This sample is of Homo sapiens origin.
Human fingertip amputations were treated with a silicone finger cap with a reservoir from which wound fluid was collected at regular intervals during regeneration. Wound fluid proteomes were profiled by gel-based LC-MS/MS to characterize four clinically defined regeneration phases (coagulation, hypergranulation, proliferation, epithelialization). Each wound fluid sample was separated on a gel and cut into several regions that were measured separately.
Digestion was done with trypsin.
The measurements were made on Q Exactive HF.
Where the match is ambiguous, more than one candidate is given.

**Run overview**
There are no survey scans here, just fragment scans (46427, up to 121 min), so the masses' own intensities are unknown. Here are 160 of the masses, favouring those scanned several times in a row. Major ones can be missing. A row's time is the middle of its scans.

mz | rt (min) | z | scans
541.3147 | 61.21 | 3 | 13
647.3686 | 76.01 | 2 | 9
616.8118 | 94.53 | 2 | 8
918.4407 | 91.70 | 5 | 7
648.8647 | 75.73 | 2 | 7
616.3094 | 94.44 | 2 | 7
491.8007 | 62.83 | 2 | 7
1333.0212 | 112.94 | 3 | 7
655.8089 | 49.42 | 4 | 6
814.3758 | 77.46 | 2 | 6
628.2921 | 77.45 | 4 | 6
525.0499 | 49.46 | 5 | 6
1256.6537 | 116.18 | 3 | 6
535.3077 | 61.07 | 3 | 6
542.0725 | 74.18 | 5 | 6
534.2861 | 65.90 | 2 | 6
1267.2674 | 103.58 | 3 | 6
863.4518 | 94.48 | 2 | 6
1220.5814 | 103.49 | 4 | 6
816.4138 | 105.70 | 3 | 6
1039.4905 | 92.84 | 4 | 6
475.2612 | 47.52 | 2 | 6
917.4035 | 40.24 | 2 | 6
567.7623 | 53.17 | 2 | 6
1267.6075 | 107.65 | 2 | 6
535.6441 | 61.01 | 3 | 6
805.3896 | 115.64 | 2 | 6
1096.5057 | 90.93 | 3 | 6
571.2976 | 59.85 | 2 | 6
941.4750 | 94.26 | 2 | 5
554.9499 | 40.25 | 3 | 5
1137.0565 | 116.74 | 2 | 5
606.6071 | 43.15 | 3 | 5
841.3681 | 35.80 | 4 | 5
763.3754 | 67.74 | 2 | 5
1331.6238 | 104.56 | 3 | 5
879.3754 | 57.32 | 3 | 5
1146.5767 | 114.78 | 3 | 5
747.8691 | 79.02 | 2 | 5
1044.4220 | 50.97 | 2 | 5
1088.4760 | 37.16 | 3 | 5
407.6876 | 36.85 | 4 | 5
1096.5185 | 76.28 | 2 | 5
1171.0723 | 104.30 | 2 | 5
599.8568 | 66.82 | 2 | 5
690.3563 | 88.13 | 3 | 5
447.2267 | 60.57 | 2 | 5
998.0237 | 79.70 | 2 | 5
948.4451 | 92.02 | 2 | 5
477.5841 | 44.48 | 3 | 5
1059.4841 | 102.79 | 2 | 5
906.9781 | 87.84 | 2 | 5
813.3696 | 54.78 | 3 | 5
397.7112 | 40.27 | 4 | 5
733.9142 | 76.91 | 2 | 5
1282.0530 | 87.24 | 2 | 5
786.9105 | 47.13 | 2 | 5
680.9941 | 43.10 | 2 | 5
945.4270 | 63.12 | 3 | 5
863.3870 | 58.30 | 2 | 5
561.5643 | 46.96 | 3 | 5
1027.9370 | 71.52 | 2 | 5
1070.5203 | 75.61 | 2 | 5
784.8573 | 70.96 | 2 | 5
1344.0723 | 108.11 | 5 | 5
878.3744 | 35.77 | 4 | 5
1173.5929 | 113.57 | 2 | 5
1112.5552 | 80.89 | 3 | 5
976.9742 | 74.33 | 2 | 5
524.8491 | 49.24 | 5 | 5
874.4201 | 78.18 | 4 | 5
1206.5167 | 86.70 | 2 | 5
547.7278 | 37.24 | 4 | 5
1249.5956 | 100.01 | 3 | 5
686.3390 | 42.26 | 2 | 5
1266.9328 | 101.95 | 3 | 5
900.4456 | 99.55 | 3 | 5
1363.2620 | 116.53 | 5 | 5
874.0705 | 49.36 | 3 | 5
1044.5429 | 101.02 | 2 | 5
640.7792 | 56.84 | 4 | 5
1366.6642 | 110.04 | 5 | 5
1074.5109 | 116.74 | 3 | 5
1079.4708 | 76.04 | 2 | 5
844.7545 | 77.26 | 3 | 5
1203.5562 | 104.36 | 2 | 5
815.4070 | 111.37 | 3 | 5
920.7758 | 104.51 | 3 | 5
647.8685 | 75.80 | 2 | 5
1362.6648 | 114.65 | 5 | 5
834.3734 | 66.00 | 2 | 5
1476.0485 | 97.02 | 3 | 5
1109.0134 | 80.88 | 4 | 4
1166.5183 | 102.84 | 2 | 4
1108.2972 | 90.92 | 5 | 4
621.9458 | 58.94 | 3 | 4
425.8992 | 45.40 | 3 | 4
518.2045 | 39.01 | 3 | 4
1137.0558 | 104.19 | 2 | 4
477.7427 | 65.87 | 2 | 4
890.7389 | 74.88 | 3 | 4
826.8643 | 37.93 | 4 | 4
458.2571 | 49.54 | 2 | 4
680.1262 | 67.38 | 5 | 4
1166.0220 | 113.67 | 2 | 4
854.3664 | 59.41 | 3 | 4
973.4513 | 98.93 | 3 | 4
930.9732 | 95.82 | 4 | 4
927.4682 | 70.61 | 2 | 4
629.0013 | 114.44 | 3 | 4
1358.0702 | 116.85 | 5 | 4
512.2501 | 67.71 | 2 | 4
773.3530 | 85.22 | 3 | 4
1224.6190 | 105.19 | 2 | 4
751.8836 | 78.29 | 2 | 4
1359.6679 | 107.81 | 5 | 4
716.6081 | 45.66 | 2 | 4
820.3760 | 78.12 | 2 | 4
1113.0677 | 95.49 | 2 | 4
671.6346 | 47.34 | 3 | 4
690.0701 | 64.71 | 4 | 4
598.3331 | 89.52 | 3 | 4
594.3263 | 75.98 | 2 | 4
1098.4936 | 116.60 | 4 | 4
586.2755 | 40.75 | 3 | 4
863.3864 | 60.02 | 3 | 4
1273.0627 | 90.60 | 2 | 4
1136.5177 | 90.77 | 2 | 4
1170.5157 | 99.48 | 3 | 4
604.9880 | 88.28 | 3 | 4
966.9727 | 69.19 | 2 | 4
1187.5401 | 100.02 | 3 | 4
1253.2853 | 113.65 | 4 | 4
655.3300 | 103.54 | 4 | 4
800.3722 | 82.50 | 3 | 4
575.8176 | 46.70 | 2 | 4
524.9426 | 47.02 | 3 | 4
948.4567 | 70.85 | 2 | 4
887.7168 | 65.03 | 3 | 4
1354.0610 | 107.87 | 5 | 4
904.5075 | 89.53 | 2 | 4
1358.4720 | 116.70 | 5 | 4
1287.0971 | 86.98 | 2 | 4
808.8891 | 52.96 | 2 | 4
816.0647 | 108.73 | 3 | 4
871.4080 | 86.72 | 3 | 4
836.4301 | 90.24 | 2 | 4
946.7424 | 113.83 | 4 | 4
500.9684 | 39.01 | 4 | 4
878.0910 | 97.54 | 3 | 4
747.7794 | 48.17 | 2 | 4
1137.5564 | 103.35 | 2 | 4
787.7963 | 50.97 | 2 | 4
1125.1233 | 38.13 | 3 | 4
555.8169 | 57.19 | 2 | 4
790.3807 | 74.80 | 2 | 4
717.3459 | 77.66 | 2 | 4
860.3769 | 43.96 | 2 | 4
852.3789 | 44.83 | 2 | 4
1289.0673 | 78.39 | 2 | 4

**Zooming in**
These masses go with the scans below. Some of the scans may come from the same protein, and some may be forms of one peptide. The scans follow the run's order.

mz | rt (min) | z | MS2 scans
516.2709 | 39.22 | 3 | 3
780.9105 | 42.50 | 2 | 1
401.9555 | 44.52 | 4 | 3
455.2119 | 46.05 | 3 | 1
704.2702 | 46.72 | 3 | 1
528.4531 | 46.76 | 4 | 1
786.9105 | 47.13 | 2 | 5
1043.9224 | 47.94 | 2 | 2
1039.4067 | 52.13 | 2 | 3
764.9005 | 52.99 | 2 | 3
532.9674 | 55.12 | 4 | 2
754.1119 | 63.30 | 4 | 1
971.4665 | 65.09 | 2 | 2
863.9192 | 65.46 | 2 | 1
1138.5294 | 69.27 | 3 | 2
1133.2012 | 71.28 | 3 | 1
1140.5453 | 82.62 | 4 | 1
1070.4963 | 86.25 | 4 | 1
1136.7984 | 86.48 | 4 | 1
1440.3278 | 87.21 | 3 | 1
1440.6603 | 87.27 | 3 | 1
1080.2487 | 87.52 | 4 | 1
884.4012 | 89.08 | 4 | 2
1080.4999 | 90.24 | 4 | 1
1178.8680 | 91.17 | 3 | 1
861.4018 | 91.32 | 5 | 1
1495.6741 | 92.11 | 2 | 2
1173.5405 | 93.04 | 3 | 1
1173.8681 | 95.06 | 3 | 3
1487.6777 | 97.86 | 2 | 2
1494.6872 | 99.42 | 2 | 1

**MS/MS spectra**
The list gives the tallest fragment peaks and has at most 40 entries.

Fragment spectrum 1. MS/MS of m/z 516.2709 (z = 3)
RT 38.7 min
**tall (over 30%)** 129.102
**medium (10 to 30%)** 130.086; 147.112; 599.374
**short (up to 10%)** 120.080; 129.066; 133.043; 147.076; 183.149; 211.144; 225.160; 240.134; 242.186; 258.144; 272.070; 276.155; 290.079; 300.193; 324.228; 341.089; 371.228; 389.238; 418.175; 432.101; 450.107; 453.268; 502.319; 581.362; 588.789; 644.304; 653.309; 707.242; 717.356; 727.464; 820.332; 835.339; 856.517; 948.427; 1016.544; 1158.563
Annotated peaks:
147.112  y1 +K
276.155  y2 +E
389.238  y3 +L
502.319  y4 +L
599.374  y5 +P
300.193  y5(2+)
727.464  y6 +K
856.517  y7 +E
1016.544  y8 +C(cam)
588.789  y9(2+) +C(cam)
653.309  y10(2+) +E
717.356  y11(2+) +K
242.186  b2 +LK
371.228  b3 +E
820.332  b6 +C(cam)C(cam)E
948.427  b7 +K
1158.563  b9 +PL
129.102  y1-H2O
130.086  y1-NH3
258.144  y2-H2O
581.362  y5-H2O
644.304  y10-H2O(2+)
225.160  b2-NH3
183.149  int PL-CO
211.144  int PL
272.070  int EC(cam)-H2O
290.079  int EC(cam)
324.228  int PLL
418.175  int KEC(cam)
432.101  int EC(cam)C(cam)-H2O
450.107  int EC(cam)C(cam)
453.268  int PLLE
133.043  imm. C(cam)
Proposed peptide: LKEC(cam)C(cam)EKPLLEK [99%]
Protein: Albumin (ALB, P02768)

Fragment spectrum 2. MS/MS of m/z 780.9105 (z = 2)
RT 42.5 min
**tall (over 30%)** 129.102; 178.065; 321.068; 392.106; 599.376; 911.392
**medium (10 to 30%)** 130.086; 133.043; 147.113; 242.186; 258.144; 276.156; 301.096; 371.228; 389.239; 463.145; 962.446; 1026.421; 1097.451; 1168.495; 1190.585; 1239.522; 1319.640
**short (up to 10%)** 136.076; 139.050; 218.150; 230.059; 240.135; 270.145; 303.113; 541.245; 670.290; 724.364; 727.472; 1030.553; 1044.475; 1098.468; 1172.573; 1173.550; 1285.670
Compared with scan 1, this peptide measures about 14.02 Da heavier. The peaks in common include scan 1's b2, b3, y1, y2, y3, y5 and y6. Moved by the same mass, divided by the ion's charge: that scan's b7 to 962.446, b9 to 1172.573, y8 to 1030.553, y11(2+) to 724.364.
Annotated peaks:
147.113  y1 +K
276.156  y2 +E
389.239  y3 +L
599.376  y5 +PL
727.472  y6 +K
1030.553  y8 +C(cam)E(me)
1190.585  y9 +C(cam)
1319.640  y10 +E
724.364  y11(2+) +K
242.186  b2 +LK
371.228  b3 +E
962.446  b7
1172.573  b9 +PL
1285.670  b10 +L
129.102  y1-H2O
130.086  y1-NH3
258.144  y2-H2O
1173.550  y9-NH3
133.043  imm. C(cam)
Proposed peptide: LKEC(cam)C(cam)E(me)KPLLEK [90%]
Protein: Albumin (ALB, P02768)

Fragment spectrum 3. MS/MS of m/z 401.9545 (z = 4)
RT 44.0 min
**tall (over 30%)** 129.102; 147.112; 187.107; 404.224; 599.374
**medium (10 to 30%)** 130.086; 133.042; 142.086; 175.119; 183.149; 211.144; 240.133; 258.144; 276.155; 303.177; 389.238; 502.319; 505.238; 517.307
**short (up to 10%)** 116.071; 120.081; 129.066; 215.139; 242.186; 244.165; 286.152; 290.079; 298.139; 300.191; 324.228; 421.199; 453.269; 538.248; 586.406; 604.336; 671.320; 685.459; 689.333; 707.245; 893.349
Relative to scan 1, the neutral mass is about 58.00 Da heavier. Recurring here: that scan's b2, y1, y2, y3, y4, y5 and y5(2+).
Annotated peaks:
147.112  y1 +K
276.155  y2 +E
389.238  y3 +L
502.319  y4 +L
599.374  y5 +P
300.191  y5(2+)
242.186  b2 +LK
129.102  y1-H2O
130.086  y1-NH3
258.144  y2-H2O
324.228  int PLL
453.269  int PLLE
133.042  imm. C(cam)
Proposed peptide: LKEC(cam)C(cam)EK(cm)PLLEK [60%]; else LK(cm)EC(cam)C(cam)EKPLLEK [10%]
Protein: Albumin (ALB, P02768), if the peptide is right

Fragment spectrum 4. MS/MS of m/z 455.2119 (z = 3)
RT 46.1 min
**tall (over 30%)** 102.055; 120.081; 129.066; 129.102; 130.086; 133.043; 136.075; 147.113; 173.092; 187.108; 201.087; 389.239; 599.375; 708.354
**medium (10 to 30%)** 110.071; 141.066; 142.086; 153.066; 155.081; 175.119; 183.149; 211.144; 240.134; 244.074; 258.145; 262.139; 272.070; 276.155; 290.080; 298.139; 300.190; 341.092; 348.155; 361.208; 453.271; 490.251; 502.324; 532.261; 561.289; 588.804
Compared with scan 1, this peptide measures about 183.18 Da lighter. Recurring here: that scan's y1, y2, y3, y4, y5 and y5(2+).
Annotated peaks:
147.113  y1 +K
276.155  y2 +E
389.239  y3 +L
502.324  y4 +L
599.375  y5 +P
300.190  y5(2+)
290.080  b2 +EC(cam)
129.102  y1-H2O
130.086  y1-NH3
258.145  y2-H2O
272.070  b2-H2O
102.055  a1
453.271  int PLLE
133.043  imm. C(cam)
Proposed peptide: EC(cam)C(cam)EK(cm)PLLEK [75%]
Protein: Albumin (ALB, P02768), if the peptide is right

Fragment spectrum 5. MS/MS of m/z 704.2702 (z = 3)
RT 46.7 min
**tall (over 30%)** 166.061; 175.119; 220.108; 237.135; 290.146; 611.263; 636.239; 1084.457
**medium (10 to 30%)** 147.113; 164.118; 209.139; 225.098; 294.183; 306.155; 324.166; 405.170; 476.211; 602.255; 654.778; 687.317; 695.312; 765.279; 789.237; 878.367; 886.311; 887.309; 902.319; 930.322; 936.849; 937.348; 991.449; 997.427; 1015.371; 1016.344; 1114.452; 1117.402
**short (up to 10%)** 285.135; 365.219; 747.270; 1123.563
Annotated peaks:
175.119  y1 +R
290.146  y2 +D
405.170  y3 +D
476.211  y4 +A
636.239  y5 +C(cam)
765.279  y6 +E
878.367  y7 +L
991.449  y8 +L
887.309  y14(2+)
237.135  b2 +VH
747.270  y6-H2O
902.319  b15-H2O(2+)
209.139  a2
Proposed peptide: VHTEC(cam)C(cam)HGDLLEC(cam)ADDR and an aluminium ion in place of three protons (+23.958 Da), position not fixed by the fragments [90%]
Protein: Albumin (ALB, P02768)

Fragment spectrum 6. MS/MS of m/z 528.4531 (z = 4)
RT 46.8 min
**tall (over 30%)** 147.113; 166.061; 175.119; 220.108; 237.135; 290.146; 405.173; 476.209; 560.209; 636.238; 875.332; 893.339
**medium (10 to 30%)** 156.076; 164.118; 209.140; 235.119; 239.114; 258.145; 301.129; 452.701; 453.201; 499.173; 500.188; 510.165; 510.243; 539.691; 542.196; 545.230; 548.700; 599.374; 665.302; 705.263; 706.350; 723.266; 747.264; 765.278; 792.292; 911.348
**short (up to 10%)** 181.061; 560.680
Same neutral mass as scan 5, in a different charge state and at about the same time. A modification may sit on another residue here, which would move the fragments between the two sites. Shared peaks include scan 5's b2, y1, y2, y3, y4, y5 and y6.
Annotated peaks:
175.119  y1 +R
290.146  y2 +D
405.173  y3 +D
476.209  y4 +A
636.238  y5 +C(cam)
765.278  y6 +E
237.135  b2 +VH
560.680  b9(2+)
747.264  y6-H2O
545.230  y9-NH3(2+)
209.140  a2
239.114  int HT
Proposed peptide: VHTEC(cam)C(cam)HGDLLEC(cam)ADDR plus an aluminium ion in place of three protons (+23.958 Da), site not determined [90%]
Protein: Albumin (ALB, P02768)

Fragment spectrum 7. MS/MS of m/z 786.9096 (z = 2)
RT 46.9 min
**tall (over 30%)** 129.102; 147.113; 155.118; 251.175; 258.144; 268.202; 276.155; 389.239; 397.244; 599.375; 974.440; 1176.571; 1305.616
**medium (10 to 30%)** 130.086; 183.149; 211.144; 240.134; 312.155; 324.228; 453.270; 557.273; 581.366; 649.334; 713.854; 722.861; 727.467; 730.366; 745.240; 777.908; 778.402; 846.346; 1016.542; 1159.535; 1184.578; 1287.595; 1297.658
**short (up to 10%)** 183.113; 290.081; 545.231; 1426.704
Against scan 1, the neutral mass is about 26.01 Da heavier. Recurring here: that scan's y1, y2, y3, y5, y6 and y8. Moved by the same mass: that scan's b2 to 268.202, b3 to 397.244, b6 to 846.346, b7 to 974.440, b9 to 1184.578.
Annotated peaks:
147.113  y1 +K
276.155  y2 +E
389.239  y3 +L
599.375  y5 +PL
727.467  y6 +K
1016.542  y8 +C(cam)E
1176.571  y9 +C(cam)
1305.616  y10 +E
268.202  b2 +(+26)-LK
397.244  b3 +E
557.273  b4 +C(cam)
846.346  b6 +C(cam)E
974.440  b7 +K
1184.578  b9 +PL
1297.658  b10 +L
649.334  b10(2+)
1426.704  b11 +E
713.854  b11(2+)
129.102  y1-H2O
130.086  y1-NH3
258.144  y2-H2O
581.366  y5-H2O
1287.595  y10-H2O
251.175  b2-NH3
777.908  precursor-H2O(2+)
778.402  precursor-NH3(2+)
183.149  int PL-CO
211.144  int PL
290.081  int EC(cam)
324.228  int PLL
453.270  int PLLE
Proposed peptide: (+26)-LKEC(cam)C(cam)EKPLLEK [85%]
Protein: Albumin (ALB, P02768)

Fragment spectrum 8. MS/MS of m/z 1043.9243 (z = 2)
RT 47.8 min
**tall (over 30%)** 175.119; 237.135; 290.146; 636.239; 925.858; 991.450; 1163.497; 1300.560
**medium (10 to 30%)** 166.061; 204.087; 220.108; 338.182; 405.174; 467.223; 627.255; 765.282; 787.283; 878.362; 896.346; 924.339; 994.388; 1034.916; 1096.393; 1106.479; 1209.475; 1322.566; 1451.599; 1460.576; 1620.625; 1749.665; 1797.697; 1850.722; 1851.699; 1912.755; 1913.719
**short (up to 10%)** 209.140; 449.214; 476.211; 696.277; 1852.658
Relative to scan 6, this peptide measures about 23.95 Da lighter. Shared peaks include that scan's b2, y1, y2, y3, y4, y5 and y6.
Annotated peaks:
175.119  y1 +R
290.146  y2 +D
405.174  y3 +D
476.211  y4 +A
636.239  y5 +C(cam)
765.282  y6 +E
878.362  y7 +L
991.450  y8 +L
1106.479  y9 +D
1163.497  y10 +G
1300.560  y11 +H
1460.576  y12 +C(cam)
1620.625  y13 +C(cam)
1749.665  y14 +E
1850.722  y15 +T
925.858  y15(2+)
994.388  y16(2+) +H
237.135  b2 +VH
338.182  b3 +T
467.223  b4 +E
627.255  b5 +C(cam)
787.283  b6 +C(cam)
924.339  b7 +H
1096.393  b9 +GD
1209.475  b10 +L
1322.566  b11 +L
1451.599  b12 +E
1797.697  b15 +C(cam)AD
449.214  b4-H2O
209.140  a2
896.346  a7
1034.916  precursor-H2O(2+)
Proposed peptide: VHTEC(cam)C(cam)HGDLLEC(cam)ADDR [99%]
Protein: Albumin (ALB, P02768)

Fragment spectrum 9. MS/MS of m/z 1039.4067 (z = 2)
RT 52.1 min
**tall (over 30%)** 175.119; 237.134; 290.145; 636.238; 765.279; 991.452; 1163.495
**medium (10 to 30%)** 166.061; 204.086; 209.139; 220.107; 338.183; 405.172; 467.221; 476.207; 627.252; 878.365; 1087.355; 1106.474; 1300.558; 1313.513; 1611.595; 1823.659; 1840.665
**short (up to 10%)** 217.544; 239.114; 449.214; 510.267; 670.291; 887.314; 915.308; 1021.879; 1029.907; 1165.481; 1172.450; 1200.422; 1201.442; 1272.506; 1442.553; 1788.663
Against scan 8, this peptide measures about 9.04 Da lighter. The peaks in common include scan 8's y4, y5, y6, y7, y8, y9, y10 and y11. Shifted by that mass: that scan's b7 to 915.308, b9 to 1087.355, b10 to 1200.422, b11 to 1313.513, b12 to 1442.553.
Annotated peaks:
175.119  y1 +R
290.145  y2 +D
405.172  y3 +D
476.207  y4 +A
636.238  y5 +C(cam)
765.279  y6 +E
878.365  y7 +L
991.452  y8 +L
1106.474  y9 +D
1163.495  y10 +G
1300.558  y11 +H
1611.595  y13 +C(cam)C(triox)
237.134  b2 +VH
338.183  b3 +T
467.221  b4 +E
627.252  b5 +C(cam)
915.308  b7 +C(triox)H
1087.355  b9 +GD
1200.422  b10 +L
1313.513  b11 +L
1442.553  b12 +E
1788.663  b15 +C(cam)AD
1823.659  y15-H2O
449.214  b4-H2O
209.139  a2
887.314  a7
1172.450  a10
239.114  int HT
Proposed peptide: VHTEC(cam)C(triox)HGDLLEC(cam)ADDR [90%]
Protein: Albumin (ALB, P02768)

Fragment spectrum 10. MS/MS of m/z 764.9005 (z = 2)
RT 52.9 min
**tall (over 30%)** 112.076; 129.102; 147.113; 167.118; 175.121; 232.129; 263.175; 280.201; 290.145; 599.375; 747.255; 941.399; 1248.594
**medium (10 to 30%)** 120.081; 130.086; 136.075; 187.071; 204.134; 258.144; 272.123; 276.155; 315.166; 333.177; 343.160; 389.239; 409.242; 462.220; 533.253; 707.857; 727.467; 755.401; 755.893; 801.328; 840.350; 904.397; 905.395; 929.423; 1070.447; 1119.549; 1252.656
Annotated peaks:
147.113  y1 +K
276.155  y2 +E
389.239  y3 +L
599.375  y5 +PL
727.467  y6 +K
129.102  y1-H2O
130.086  y1-NH3
258.144  y2-H2O
755.893  precursor-H2O(2+)
Proposed peptide: LKE(-h2o)C(cam)C(cam)EKPLLEK [20%]; else LKEC(cam)C(cam)E(-h2o)KPLLEK [20%]
Protein: Albumin (ALB, P02768), if the peptide is right

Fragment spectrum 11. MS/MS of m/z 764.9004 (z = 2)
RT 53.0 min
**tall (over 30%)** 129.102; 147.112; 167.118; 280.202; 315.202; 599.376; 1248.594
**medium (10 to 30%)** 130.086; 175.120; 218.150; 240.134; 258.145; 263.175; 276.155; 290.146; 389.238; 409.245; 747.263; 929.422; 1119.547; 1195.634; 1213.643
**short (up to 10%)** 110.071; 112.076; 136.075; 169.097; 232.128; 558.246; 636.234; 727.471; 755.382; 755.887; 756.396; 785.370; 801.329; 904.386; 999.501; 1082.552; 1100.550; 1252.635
Annotated peaks:
147.112  y1 +K
276.155  y2 +E
389.238  y3 +L
599.376  y5 +PL
727.471  y6 +K
129.102  y1-H2O
130.086  y1-NH3
258.145  y2-H2O
755.887  precursor-H2O(2+)
Proposed peptide: LKE(-h2o)C(cam)C(cam)EKPLLEK [20%]; else LKEC(cam)C(cam)E(-h2o)KPLLEK [15%]
Protein: Albumin (ALB, P02768), if the peptide is right

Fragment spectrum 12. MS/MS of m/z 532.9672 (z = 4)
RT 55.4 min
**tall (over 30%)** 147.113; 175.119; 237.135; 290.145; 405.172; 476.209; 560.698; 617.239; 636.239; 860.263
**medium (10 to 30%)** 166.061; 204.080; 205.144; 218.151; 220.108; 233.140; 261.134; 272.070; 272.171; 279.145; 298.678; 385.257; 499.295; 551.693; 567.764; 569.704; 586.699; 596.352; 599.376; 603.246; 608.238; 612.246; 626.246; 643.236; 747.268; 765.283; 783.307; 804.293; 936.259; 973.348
Against scan 8, the neutral mass is about 42.01 Da heavier. Shared peaks include scan 8's y1, y2, y3, y4, y5 and y6. Shifted by that mass: that scan's b2 to 279.145.
Annotated peaks:
175.119  y1 +R
290.145  y2 +D
405.172  y3 +D
476.209  y4 +A
636.239  y5 +C(cam)
765.283  y6 +E
279.145  b2 +(ac)-VH
569.704  b9(2+)
626.246  b10(2+) +L
747.268  y6-H2O
261.134  b2-H2O
560.698  b9-H2O(2+)
617.239  b10-H2O(2+)
Proposed peptide: (ac)-VHTEC(cam)C(cam)HGDLLEC(cam)ADDR [65%]
Protein: Albumin (ALB, P02768), if the peptide is right

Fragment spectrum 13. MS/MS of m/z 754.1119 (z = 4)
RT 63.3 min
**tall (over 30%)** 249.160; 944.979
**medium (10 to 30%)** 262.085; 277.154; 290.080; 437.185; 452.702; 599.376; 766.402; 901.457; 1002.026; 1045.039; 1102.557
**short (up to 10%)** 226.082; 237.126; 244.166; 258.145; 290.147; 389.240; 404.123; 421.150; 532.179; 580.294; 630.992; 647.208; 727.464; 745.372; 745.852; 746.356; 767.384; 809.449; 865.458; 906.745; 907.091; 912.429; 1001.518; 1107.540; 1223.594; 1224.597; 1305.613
Annotated peaks:
389.240  y3 +LEK
599.376  y5 +PL
727.464  y6 +K
1305.613  y10
630.992  y15(3+)
1224.597  y20(2+)
277.154  b2 +YI
437.185  b3 +C(cam)
258.145  y2-H2O
249.160  a2
404.123  int C(cam)EN
532.179  int C(cam)ENQ
Proposed peptide: YIC(cam)ENQDSISSK(ac)LKEC(cam)C(cam)EKPLLEK [20%]; else YIC(cam)ENQDSISSKLK(ac)EC(cam)C(cam)EKPLLEK [15%]
Protein: Albumin (ALB, P02768), if the peptide is right

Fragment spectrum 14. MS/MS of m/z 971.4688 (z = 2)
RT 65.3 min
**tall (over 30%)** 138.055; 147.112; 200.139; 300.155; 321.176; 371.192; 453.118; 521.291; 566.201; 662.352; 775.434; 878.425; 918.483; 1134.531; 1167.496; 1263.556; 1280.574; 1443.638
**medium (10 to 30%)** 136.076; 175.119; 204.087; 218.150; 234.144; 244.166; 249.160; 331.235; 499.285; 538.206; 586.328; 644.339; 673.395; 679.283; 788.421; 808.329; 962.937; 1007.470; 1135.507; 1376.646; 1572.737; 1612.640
Annotated peaks:
147.112  y1 +K
234.144  y2 +S
321.176  y3 +S
521.291  y5 +SI
878.425  y8 +NQD
1007.470  y9 +E
1167.496  y10 +C(cam)
1280.574  y11 +I
1443.638  y12 +Y
300.155  b3 +ADL
371.192  b4 +A
499.285  b5 +K
662.352  b6 +Y
775.434  b7 +I
1263.556  y11-NH3
644.339  b6-H2O
200.139  int AK
136.076  imm. Y
Proposed peptide: ADLAKYIC(cam)ENQDSISSK [98%]
Protein: Albumin (ALB, P02768)

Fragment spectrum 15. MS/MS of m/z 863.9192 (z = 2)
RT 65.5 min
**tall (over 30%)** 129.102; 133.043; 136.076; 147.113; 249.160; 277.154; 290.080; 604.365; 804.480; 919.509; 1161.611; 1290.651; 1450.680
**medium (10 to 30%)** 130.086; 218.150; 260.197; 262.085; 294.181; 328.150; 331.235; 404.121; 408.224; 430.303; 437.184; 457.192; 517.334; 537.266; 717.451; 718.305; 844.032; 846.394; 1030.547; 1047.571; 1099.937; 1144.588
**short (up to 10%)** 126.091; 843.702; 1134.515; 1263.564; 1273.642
Annotated peaks:
147.113  y1 +K
260.197  y2 +L
430.303  y3 +K(ac)
517.334  y4 +S
604.365  y5 +S
717.451  y6 +I
804.480  y7 +S
919.509  y8 +D
1047.571  y9 +Q
1161.611  y10 +N
1290.651  y11 +E
1450.680  y12 +C(cam)
277.154  b2 +YI
437.184  b3 +C(cam)
129.102  y1-H2O
130.086  y1-NH3
1030.547  y9-NH3
1144.588  y10-NH3
249.160  a2
262.085  int C(cam)E-CO
290.080  int C(cam)E
404.121  int C(cam)EN
126.091  imm. K(ac)-NH3
133.043  imm. C(cam)
136.076  imm. Y
Proposed peptide: YIC(cam)ENQDSISSK(ac)LK [90%]
Protein: Albumin (ALB, P02768)

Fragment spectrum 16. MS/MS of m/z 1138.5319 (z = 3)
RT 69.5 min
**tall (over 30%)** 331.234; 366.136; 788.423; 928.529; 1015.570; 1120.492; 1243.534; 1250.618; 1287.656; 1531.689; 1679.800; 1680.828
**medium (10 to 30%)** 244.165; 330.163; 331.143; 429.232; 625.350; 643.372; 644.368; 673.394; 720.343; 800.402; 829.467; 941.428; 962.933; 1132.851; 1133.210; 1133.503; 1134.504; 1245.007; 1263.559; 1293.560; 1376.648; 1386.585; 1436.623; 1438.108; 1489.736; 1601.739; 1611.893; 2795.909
Annotated peaks:
331.234  y3 +LAK
673.394  y6 +RAD
788.423  y7 +D
1134.504  y10 +C(cam)AD
1263.559  y11 +E
1376.648  y12 +L
1489.736  y13 +L
1243.534  y21(2+)
1436.623  y24(2+) +TK(cm)V
429.232  b4
643.372  b6 +LT
829.467  b7 +K(cm)
928.529  b8 +V
962.933  b16(2+)
625.350  b6-H2O
1132.851  precursor-NH3(3+)
330.163  int TDL
Proposed peptide: LVTDLTK(cm)VHTEC(cam)C(cam)HGDLLEC(cam)ADDRADLAK [40%]
Protein: Albumin (ALB, P02768), if the peptide is right

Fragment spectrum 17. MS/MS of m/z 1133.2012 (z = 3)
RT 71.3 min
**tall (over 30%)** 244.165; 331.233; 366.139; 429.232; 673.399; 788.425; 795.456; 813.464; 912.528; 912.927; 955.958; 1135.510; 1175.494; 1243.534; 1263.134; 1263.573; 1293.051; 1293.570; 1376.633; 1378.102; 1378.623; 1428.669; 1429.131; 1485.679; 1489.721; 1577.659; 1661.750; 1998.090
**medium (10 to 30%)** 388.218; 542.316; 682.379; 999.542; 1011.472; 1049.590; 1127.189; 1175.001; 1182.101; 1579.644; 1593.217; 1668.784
Annotated peaks:
331.233  y3 +LAK
673.399  y6 +RAD
788.425  y7 +D
1263.573  y11
1376.633  y12 +L
1489.721  y13 +L
1661.750  y15 +GD
1175.001  y20(2+)
1243.534  y21(2+) +H
1293.051  y22(2+) +V
1378.102  y23(2+) +K(ac)
1593.217  y27(2+)
429.232  b4
542.316  b5 +L
813.464  b7 +TK(ac)
912.528  b8 +V
1049.590  b9 +H
1011.472  b17(2+)
795.456  b7-H2O
1127.189  precursor-H2O(3+)
1175.494  y20(2+)+i
Proposed peptide: LVTDLTK(ac)VHTEC(cam)C(cam)HGDLLEC(cam)ADDRADLAK [90%]
Protein: Albumin (ALB, P02768)

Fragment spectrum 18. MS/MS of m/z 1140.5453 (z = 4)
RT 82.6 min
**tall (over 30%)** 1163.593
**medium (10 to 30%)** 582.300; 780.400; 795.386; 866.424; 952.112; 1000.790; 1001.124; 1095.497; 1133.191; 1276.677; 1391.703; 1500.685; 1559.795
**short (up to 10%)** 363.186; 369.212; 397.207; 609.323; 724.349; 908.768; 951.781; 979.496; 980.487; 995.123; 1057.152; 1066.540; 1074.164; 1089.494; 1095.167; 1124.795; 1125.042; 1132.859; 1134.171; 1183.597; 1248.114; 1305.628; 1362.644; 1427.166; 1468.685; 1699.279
Annotated peaks: no assignments
Proposed peptide: no reliable match

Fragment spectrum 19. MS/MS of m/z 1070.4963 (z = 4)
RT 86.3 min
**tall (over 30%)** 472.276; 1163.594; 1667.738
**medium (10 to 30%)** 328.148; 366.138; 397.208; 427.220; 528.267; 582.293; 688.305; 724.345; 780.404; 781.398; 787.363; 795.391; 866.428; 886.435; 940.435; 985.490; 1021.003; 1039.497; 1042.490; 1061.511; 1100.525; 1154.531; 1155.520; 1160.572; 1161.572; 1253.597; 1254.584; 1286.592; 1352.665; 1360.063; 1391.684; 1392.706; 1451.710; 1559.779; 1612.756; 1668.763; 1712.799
Annotated peaks:
724.345  y6
795.391  y7 +A
866.428  y8 +A
1163.594  y11 +PSL
582.293  y11(2+)
1391.684  y13 +DL
1559.779  y15 +PA
780.404  y15(2+)
1042.490  b17(2+)
1155.520  b19-NH3(2+)
397.208  int PADL
Proposed peptide: EC(cam)C(cam)EKPLLEKSHC(cam)IAEVENDEM(ox)PADLPSLAADFVESK selected as M+2 [50%]; else EC(cam)C(cam)EKPLLEKSHC(cam)IAEVEN(deam)DEM(ox)PADLPSLAADFVESK selected as M+1 [5%]
Protein: Albumin (ALB, P02768), if the peptide is right

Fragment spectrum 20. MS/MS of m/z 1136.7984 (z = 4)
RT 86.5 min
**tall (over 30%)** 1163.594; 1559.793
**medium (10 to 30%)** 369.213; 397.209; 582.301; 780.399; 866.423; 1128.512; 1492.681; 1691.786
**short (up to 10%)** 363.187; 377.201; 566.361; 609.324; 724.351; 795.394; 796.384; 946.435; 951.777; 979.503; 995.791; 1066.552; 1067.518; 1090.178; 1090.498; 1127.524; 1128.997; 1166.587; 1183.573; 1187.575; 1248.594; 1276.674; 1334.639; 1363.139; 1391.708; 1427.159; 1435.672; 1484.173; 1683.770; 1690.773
Annotated peaks:
363.187  y3 +ESK
609.324  y5 +FV
724.351  y6 +D
795.394  y7 +A
866.423  y8 +A
979.503  y9 +L
1066.552  y10 +S
1163.594  y11 +P
582.301  y11(2+)
1276.674  y12 +L
1391.708  y13 +D
1559.793  y15 +PA
780.399  y15(2+)
1363.139  b22(2+)
995.791  b24(3+) +EM
1090.178  b27(3+) +PAD
1183.573  b9-NH3
1484.173  b24-H2O(2+)
369.213  int PSLA
397.209  int PADL
Proposed peptide: LKEC(cam)C(cam)EK(me3)PLLEKSHC(cam)IAEVENDEMPADLPSLAADFVESK [10%]; else LK(me3)EC(cam)C(cam)EKPLLEKSHC(cam)IAEVENDEMPADLPSLAADFVESK [10%]; else LKEC(cam)C(cam)EKPLLEK(me3)SHC(cam)IAEVENDEMPADLPSLAADFVESK [10%]
Protein: Albumin (ALB, P02768), if the peptide is right

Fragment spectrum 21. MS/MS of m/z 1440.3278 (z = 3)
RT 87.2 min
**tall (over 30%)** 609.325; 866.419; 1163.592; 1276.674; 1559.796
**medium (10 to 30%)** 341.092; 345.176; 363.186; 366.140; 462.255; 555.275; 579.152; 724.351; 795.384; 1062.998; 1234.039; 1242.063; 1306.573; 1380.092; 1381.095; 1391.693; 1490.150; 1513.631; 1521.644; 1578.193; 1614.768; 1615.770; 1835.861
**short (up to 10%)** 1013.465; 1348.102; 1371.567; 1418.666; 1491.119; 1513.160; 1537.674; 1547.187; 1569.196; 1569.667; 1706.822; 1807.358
Annotated peaks:
363.186  y3 +ESK
462.255  y4 +V
609.325  y5 +F
724.351  y6 +D
795.384  y7 +A
866.419  y8 +A
1163.592  y11 +PSL
1276.674  y12 +L
1391.693  y13 +D
1559.796  y15 +PA
1706.822  y16 +M(ox)
1835.861  y17 +E
579.152  b4
345.176  y3-H2O
1234.039  b20-NH3(2+)
1371.567  b22-H2O(2+)
1513.631  b25-NH3(2+)
1569.667  b26-H2O(2+)
555.275  int PSLAAD
Proposed peptide: EC(cam)C(cam)EKPLLEK(ac)SHC(cam)IAEVENDEM(ox)PADLPSLAADFVESK [20%]; else EC(cam)C(cam)EK(ac)PLLEKSHC(cam)IAEVENDEM(ox)PADLPSLAADFVESK [10%]
Protein: Albumin (ALB, P02768), if the peptide is right

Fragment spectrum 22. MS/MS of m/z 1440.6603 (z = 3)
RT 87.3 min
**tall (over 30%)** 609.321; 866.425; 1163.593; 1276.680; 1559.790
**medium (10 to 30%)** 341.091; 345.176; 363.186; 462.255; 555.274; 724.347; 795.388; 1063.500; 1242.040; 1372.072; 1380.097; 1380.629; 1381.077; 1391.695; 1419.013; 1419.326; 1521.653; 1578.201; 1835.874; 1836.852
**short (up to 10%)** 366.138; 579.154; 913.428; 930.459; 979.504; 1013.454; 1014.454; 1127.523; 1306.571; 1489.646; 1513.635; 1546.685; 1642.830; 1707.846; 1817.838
Annotated peaks:
363.186  y3 +ESK
462.255  y4 +V
609.321  y5 +F
724.347  y6 +D
795.388  y7 +A
866.425  y8 +A
979.504  y9 +L
1163.593  y11 +PS
1276.680  y12 +L
1391.695  y13 +D
1559.790  y15 +PA
1835.874  y17 +EM(ox)
579.154  b4
1014.454  b16(2+)
1381.077  b22(2+)
345.176  y3-H2O
1642.830  y16-CH4SO
1372.072  b22-H2O(2+)
1513.635  b25-H2O(2+)
1419.326  precursor-CH4SO(3+)
555.274  int PSLAAD
Proposed peptide: EC(cam)C(cam)EKPLLEK(carb)SHC(cam)IAEVENDEM(ox)PADLPSLAADFVESK [25%]; else EC(cam)C(cam)EK(carb)PLLEKSHC(cam)IAEVENDEM(ox)PADLPSLAADFVESK [10%]
Protein: Albumin (ALB, P02768), if the peptide is right

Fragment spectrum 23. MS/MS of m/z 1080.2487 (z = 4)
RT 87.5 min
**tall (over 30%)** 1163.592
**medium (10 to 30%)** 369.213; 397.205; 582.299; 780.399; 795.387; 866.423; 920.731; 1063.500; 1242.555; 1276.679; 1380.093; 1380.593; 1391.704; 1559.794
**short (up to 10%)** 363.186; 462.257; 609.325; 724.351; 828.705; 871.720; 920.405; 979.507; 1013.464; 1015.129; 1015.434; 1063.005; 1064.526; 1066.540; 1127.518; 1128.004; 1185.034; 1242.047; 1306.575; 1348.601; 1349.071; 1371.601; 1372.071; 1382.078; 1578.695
Annotated peaks: no assignments
Proposed peptide: unidentified

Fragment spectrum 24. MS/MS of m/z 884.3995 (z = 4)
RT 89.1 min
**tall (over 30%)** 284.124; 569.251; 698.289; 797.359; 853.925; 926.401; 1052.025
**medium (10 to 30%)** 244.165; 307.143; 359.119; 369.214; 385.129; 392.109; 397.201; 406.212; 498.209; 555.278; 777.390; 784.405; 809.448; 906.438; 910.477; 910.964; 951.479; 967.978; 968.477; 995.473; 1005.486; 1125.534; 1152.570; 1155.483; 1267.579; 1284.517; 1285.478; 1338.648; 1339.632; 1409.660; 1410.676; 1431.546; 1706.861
Annotated peaks:
307.143  y2 +C(cam)K
406.212  y3 +V
1339.632  y11
1410.676  y12 +A
910.964  y16(2+)
968.477  y17(2+) +D
385.129  b3 +SHC(cam)
498.209  b4 +I
569.251  b5 +A
698.289  b6 +E
797.359  b7 +V
926.401  b8 +E
1155.483  b10 +ND
1284.517  b11 +E
1431.546  b12 +M(ox)
995.473  y18-NH3(2+)
284.124  int PAD
359.119  int END
369.214  int PSLA
392.109  int DEM(ox)
555.278  int PSLAAD
Proposed peptide: SHC(cam)IAEVENDEM(ox)PADLPSLAADFVESK(ac)DVC(cam)K [45%]
Protein: Albumin (ALB, P02768), if the peptide is right

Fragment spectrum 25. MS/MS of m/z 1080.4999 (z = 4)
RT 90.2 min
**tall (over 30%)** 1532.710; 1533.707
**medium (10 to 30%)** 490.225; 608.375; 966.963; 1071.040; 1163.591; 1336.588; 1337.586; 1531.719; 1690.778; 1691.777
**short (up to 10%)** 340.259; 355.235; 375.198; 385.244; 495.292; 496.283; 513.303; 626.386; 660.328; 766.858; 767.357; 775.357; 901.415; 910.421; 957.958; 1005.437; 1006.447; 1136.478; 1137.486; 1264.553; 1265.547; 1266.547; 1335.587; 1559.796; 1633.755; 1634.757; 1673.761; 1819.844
Annotated peaks:
1163.591  y11
1559.796  y15
1819.844  y17 +EM
Proposed peptide: EC(cam)C(cam)EK(cm)PLLEKSHC(cam)IAEVENDEMPADLPSLAADFVESK [15%]; else EC(cam)C(cam)EKPLLEK(cm)SHC(cam)IAEVENDEMPADLPSLAADFVESK [15%]
Protein: Albumin (ALB, P02768), if the peptide is right

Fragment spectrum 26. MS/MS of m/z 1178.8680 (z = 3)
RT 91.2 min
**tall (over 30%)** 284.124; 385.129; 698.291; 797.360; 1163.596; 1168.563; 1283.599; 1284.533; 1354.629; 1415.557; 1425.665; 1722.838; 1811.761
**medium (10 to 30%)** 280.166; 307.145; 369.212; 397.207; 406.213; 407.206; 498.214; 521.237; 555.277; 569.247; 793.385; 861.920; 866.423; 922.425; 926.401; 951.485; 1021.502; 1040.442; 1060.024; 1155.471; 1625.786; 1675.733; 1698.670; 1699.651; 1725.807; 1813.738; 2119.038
Annotated peaks:
307.145  y2 +C(cam)K
406.213  y3 +V
521.237  y4 +D
385.129  b3 +SHC(cam)
498.214  b4 +I
569.247  b5 +A
698.291  b6 +E
797.360  b7 +V
926.401  b8 +E
1040.442  b9 +N
1155.471  b10 +D
1415.557  b12 +EM
1698.670  b15 +PAD
1811.761  b16 +L
284.124  int PAD
369.212  int PSLA
397.207  int PADL
555.277  int PSLAAD
Proposed peptide: SHC(cam)IAEVENDEMPADLPSLAADFVESK(cm)DVC(cam)K [65%]
Protein: Albumin (ALB, P02768), if the peptide is right

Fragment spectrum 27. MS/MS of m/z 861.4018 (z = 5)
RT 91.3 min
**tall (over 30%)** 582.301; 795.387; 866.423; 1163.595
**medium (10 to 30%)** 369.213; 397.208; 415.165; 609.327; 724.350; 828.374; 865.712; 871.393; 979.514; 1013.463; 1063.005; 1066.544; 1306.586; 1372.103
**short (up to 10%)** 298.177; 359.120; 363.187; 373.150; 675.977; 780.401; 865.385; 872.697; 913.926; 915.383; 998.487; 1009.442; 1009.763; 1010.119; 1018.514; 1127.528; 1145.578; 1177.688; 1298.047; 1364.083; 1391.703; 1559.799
Annotated peaks:
363.187  y3 +ESK
609.327  y5 +FV
724.350  y6 +D
795.387  y7 +A
866.423  y8 +A
979.514  y9 +L
1066.544  y10 +S
1163.595  y11 +P
582.301  y11(2+)
1391.703  y13 +DL
1559.799  y15 +PA
780.401  y15(2+)
913.926  b14(2+)
1145.578  y11-H2O
415.165  b6-NH3(2+)
1364.083  b22-NH3(2+)
298.177  int LPS
359.120  int END
369.213  int PSLA
397.208  int PADL
Proposed peptide: EC(cam)C(cam)EK(me3)PLLEKSHC(cam)IAEVENDEMPADLPSLAADFVESK [20%]; else EC(cam)C(cam)EKPLLEK(me3)SHC(cam)IAEVENDEMPADLPSLAADFVESK [15%]
Protein: Albumin (ALB, P02768), if the peptide is right

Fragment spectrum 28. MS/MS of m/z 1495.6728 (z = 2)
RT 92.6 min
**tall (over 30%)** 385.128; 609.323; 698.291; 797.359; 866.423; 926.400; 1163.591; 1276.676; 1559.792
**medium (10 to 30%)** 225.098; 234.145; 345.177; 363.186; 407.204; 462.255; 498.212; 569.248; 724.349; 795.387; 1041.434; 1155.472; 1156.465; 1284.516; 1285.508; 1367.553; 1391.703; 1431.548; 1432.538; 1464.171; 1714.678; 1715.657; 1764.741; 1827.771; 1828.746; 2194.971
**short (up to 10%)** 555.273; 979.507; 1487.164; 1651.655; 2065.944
Annotated peaks:
234.145  y2 +SK
363.186  y3 +E
462.255  y4 +V
609.323  y5 +F
724.349  y6 +D
795.387  y7 +A
866.423  y8 +A
979.507  y9 +L
1163.591  y11 +PS
1276.676  y12 +L
1391.703  y13 +D
1559.792  y15 +PA
225.098  b2 +SH
385.128  b3 +C(cam)
498.212  b4 +I
569.248  b5 +A
698.291  b6 +E
797.359  b7 +V
926.400  b8 +E
1155.472  b10 +ND
1284.516  b11 +E
1431.548  b12 +M(ox)
1714.678  b15 +PAD
345.177  y3-H2O
1367.553  b12-CH4SO
1487.164  precursor-NH3(2+)
555.273  int PSLAAD
1156.465  b10+i
Proposed peptide: SHC(cam)IAEVENDEM(ox)PADLPSLAADFVESK [99%]
Protein: Albumin (ALB, P02768)

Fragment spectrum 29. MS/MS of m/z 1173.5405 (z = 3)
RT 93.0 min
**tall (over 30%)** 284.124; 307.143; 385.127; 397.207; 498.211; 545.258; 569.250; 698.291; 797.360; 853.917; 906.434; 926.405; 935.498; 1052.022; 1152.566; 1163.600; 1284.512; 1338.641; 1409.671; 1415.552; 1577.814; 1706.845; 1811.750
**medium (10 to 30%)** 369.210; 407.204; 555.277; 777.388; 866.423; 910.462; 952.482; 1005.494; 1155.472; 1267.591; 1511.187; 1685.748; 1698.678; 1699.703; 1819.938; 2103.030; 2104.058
Annotated peaks:
307.143  y2 +C(cam)K
2104.058  y19
1511.187  y27(2+)
385.127  b3 +SHC(cam)
498.211  b4 +I
569.250  b5 +A
698.291  b6 +E
797.360  b7 +V
926.405  b8 +E
1155.472  b10 +ND
1284.512  b11 +E
1415.552  b12 +M
1698.678  b15 +PAD
1811.750  b16 +L
284.124  int PAD
369.210  int PSLA
397.207  int PADL
555.277  int PSLAAD
Proposed peptide: SHC(cam)IAEVENDEMPADLPSLAADFVESK(me3)DVC(cam)K [30%]
Protein: Albumin (ALB, P02768), if the peptide is right

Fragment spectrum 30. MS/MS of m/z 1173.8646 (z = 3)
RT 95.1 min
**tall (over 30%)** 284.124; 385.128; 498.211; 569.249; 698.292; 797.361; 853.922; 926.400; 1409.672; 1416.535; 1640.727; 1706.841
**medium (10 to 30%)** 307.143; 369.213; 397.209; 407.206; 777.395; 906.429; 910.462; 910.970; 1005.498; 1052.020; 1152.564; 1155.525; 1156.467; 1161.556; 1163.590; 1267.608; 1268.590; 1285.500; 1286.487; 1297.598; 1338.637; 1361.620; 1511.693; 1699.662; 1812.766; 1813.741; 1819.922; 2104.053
Annotated peaks: no assignments
Proposed peptide: unidentified

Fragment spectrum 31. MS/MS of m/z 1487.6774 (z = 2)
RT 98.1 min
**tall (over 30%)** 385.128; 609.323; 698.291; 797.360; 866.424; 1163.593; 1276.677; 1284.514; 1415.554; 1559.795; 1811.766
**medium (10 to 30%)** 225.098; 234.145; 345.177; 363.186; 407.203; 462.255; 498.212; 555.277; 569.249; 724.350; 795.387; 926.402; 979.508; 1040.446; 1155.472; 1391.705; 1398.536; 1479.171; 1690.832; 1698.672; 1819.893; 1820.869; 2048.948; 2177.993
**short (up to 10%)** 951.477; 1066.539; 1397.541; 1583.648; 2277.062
Against scan 28, this peptide measures about 15.99 Da lighter. Shared peaks include that scan's y6, y7, y8, y9, y11, y12, y13 and y15. Shifted by that mass: that scan's b12 to 1415.554, b15 to 1698.672.
Annotated peaks:
234.145  y2 +SK
363.186  y3 +E
462.255  y4 +V
609.323  y5 +F
724.350  y6 +D
795.387  y7 +A
866.424  y8 +A
979.508  y9 +L
1066.539  y10 +S
1163.593  y11 +P
1276.677  y12 +L
1391.705  y13 +D
1559.795  y15 +PA
1690.832  y16 +M
2048.948  y19 +NDE
2177.993  y20 +E
2277.062  y21 +V
225.098  b2 +SH
385.128  b3 +C(cam)
498.212  b4 +I
569.249  b5 +A
698.291  b6 +E
797.360  b7 +V
926.402  b8 +E
1040.446  b9 +N
1155.472  b10 +D
1284.514  b11 +E
1415.554  b12 +M
1583.648  b14 +PA
1698.672  b15 +D
1811.766  b16 +L
345.177  y3-H2O
1397.541  b12-H2O
1398.536  b12-NH3
1479.171  precursor-NH3(2+)
555.277  int PSLAAD
Proposed peptide: SHC(cam)IAEVENDEMPADLPSLAADFVESK [99%]
Protein: Albumin (ALB, P02768)

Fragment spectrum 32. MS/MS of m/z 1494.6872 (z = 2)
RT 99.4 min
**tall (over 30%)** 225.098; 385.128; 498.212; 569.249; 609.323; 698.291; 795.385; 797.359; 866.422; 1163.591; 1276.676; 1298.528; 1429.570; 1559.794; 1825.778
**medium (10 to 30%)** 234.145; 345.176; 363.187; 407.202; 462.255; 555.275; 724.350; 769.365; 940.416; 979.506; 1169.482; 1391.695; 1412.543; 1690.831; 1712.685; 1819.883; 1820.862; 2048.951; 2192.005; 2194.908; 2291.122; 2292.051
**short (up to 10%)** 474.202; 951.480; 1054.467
Against scan 31, this peptide measures about 14.02 Da heavier. Recurring here: scan 31's y8, y9, y11, y12, y13, y15, y16 and y19. Moved by the same mass: scan 31's b8 to 940.416, b9 to 1054.467, b10 to 1169.482, b11 to 1298.528, b12 to 1429.570.
Annotated peaks:
234.145  y2 +SK
363.187  y3 +E
462.255  y4 +V
609.323  y5 +F
724.350  y6 +D
795.385  y7 +A
866.422  y8 +A
979.506  y9 +L
1163.591  y11 +PS
1276.676  y12 +L
1391.695  y13 +D
1559.794  y15 +PA
1690.831  y16 +M
1819.883  y17 +E
2048.951  y19 +ND
2192.005  y20 +E(me)
225.098  b2 +SH
385.128  b3 +C(cam)
498.212  b4 +I
569.249  b5 +A
698.291  b6 +E
797.359  b7 +V
940.416  b8 +E(me)
1054.467  b9 +N
1169.482  b10 +D
1298.528  b11 +E
1429.570  b12 +M
1712.685  b15 +PAD
1825.778  b16 +L
345.176  y3-H2O
1412.543  b12-NH3
769.365  a7
474.202  int C(cam)IAE
555.275  int PSLAAD
Proposed peptide: SHC(cam)IAEVE(me)NDEMPADLPSLAADFVESK [90%]
Protein: Albumin (ALB, P02768)

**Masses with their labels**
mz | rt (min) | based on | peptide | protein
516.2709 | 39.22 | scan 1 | LKEC(cam)C(cam)EKPLLEK | ALB
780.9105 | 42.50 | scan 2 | LKEC(cam)C(cam)E(me)KPLLEK | ALB
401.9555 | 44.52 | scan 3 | LKEC(cam)C(cam)EK(cm)PLLEK (uncertain) | ALB, if the peptide is right
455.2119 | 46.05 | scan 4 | EC(cam)C(cam)EK(cm)PLLEK (uncertain) | ALB, if the peptide is right
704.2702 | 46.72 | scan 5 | VHTEC(cam)C(cam)HGDLLEC(cam)ADDR, carrying an aluminium ion in place of three protons (+23.958 Da) at an undetermined site | ALB
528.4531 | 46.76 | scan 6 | VHTEC(cam)C(cam)HGDLLEC(cam)ADDR with an aluminium ion in place of three protons (+23.958 Da); the site is not settled | ALB
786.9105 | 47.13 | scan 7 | (+26)-LKEC(cam)C(cam)EKPLLEK | ALB
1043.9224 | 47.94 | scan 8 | VHTEC(cam)C(cam)HGDLLEC(cam)ADDR | ALB
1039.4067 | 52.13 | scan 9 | VHTEC(cam)C(triox)HGDLLEC(cam)ADDR | ALB
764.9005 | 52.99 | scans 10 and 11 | LKE(-h2o)C(cam)C(cam)EKPLLEK (only a guess) | ALB, if the peptide is right
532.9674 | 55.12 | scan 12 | (ac)-VHTEC(cam)C(cam)HGDLLEC(cam)ADDR (uncertain) | ALB, if the peptide is right
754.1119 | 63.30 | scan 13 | YIC(cam)ENQDSISSK(ac)LKEC(cam)C(cam)EKPLLEK (only a guess) | ALB, if the peptide is right
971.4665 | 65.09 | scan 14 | ADLAKYIC(cam)ENQDSISSK | ALB
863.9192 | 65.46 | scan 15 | YIC(cam)ENQDSISSK(ac)LK | ALB
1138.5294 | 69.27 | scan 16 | LVTDLTK(cm)VHTEC(cam)C(cam)HGDLLEC(cam)ADDRADLAK (only a guess) | ALB, if the peptide is right
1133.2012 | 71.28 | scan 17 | LVTDLTK(ac)VHTEC(cam)C(cam)HGDLLEC(cam)ADDRADLAK | ALB
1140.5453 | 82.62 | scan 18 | unlabelled | -
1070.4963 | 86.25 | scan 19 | EC(cam)C(cam)EKPLLEKSHC(cam)IAEVENDEM(ox)PADLPSLAADFVESK selected as M+2 (uncertain) | ALB, if the peptide is right
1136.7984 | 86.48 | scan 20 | LKEC(cam)C(cam)EK(me3)PLLEKSHC(cam)IAEVENDEMPADLPSLAADFVESK (only a guess) | ALB, if the peptide is right
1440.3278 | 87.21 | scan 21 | EC(cam)C(cam)EKPLLEK(ac)SHC(cam)IAEVENDEM(ox)PADLPSLAADFVESK (only a guess) | ALB, if the peptide is right
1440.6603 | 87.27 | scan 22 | EC(cam)C(cam)EKPLLEK(carb)SHC(cam)IAEVENDEM(ox)PADLPSLAADFVESK (only a guess) | ALB, if the peptide is right
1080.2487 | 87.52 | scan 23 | unlabelled | -
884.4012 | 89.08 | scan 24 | SHC(cam)IAEVENDEM(ox)PADLPSLAADFVESK(ac)DVC(cam)K (only a guess) | ALB, if the peptide is right
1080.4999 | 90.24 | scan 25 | EC(cam)C(cam)EK(cm)PLLEKSHC(cam)IAEVENDEMPADLPSLAADFVESK (only a guess) | ALB, if the peptide is right
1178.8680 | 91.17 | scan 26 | SHC(cam)IAEVENDEMPADLPSLAADFVESK(cm)DVC(cam)K (uncertain) | ALB, if the peptide is right
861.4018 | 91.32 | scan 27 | EC(cam)C(cam)EK(me3)PLLEKSHC(cam)IAEVENDEMPADLPSLAADFVESK (only a guess) | ALB, if the peptide is right
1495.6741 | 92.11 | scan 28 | SHC(cam)IAEVENDEM(ox)PADLPSLAADFVESK | ALB
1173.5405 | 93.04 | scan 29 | SHC(cam)IAEVENDEMPADLPSLAADFVESK(me3)DVC(cam)K (only a guess) | ALB, if the peptide is right
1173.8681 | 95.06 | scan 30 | unlabelled | -
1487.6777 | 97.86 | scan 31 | SHC(cam)IAEVENDEMPADLPSLAADFVESK | ALB
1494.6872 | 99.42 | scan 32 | SHC(cam)IAEVE(me)NDEMPADLPSLAADFVESK | ALB

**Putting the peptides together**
- Scans 1, 2, 5, 6, 7, 8, 9, 14, 15, 17, 28, 31 and 32: 6 peptides of Albumin (ALB, P02768). These scans cover residues 258-337 of its 609 residues. Scans 3, 4, 10, 11, 12, 13, 16, 19, 20, 21, 22, 24, 25, 26, 27 and 29 may belong here too.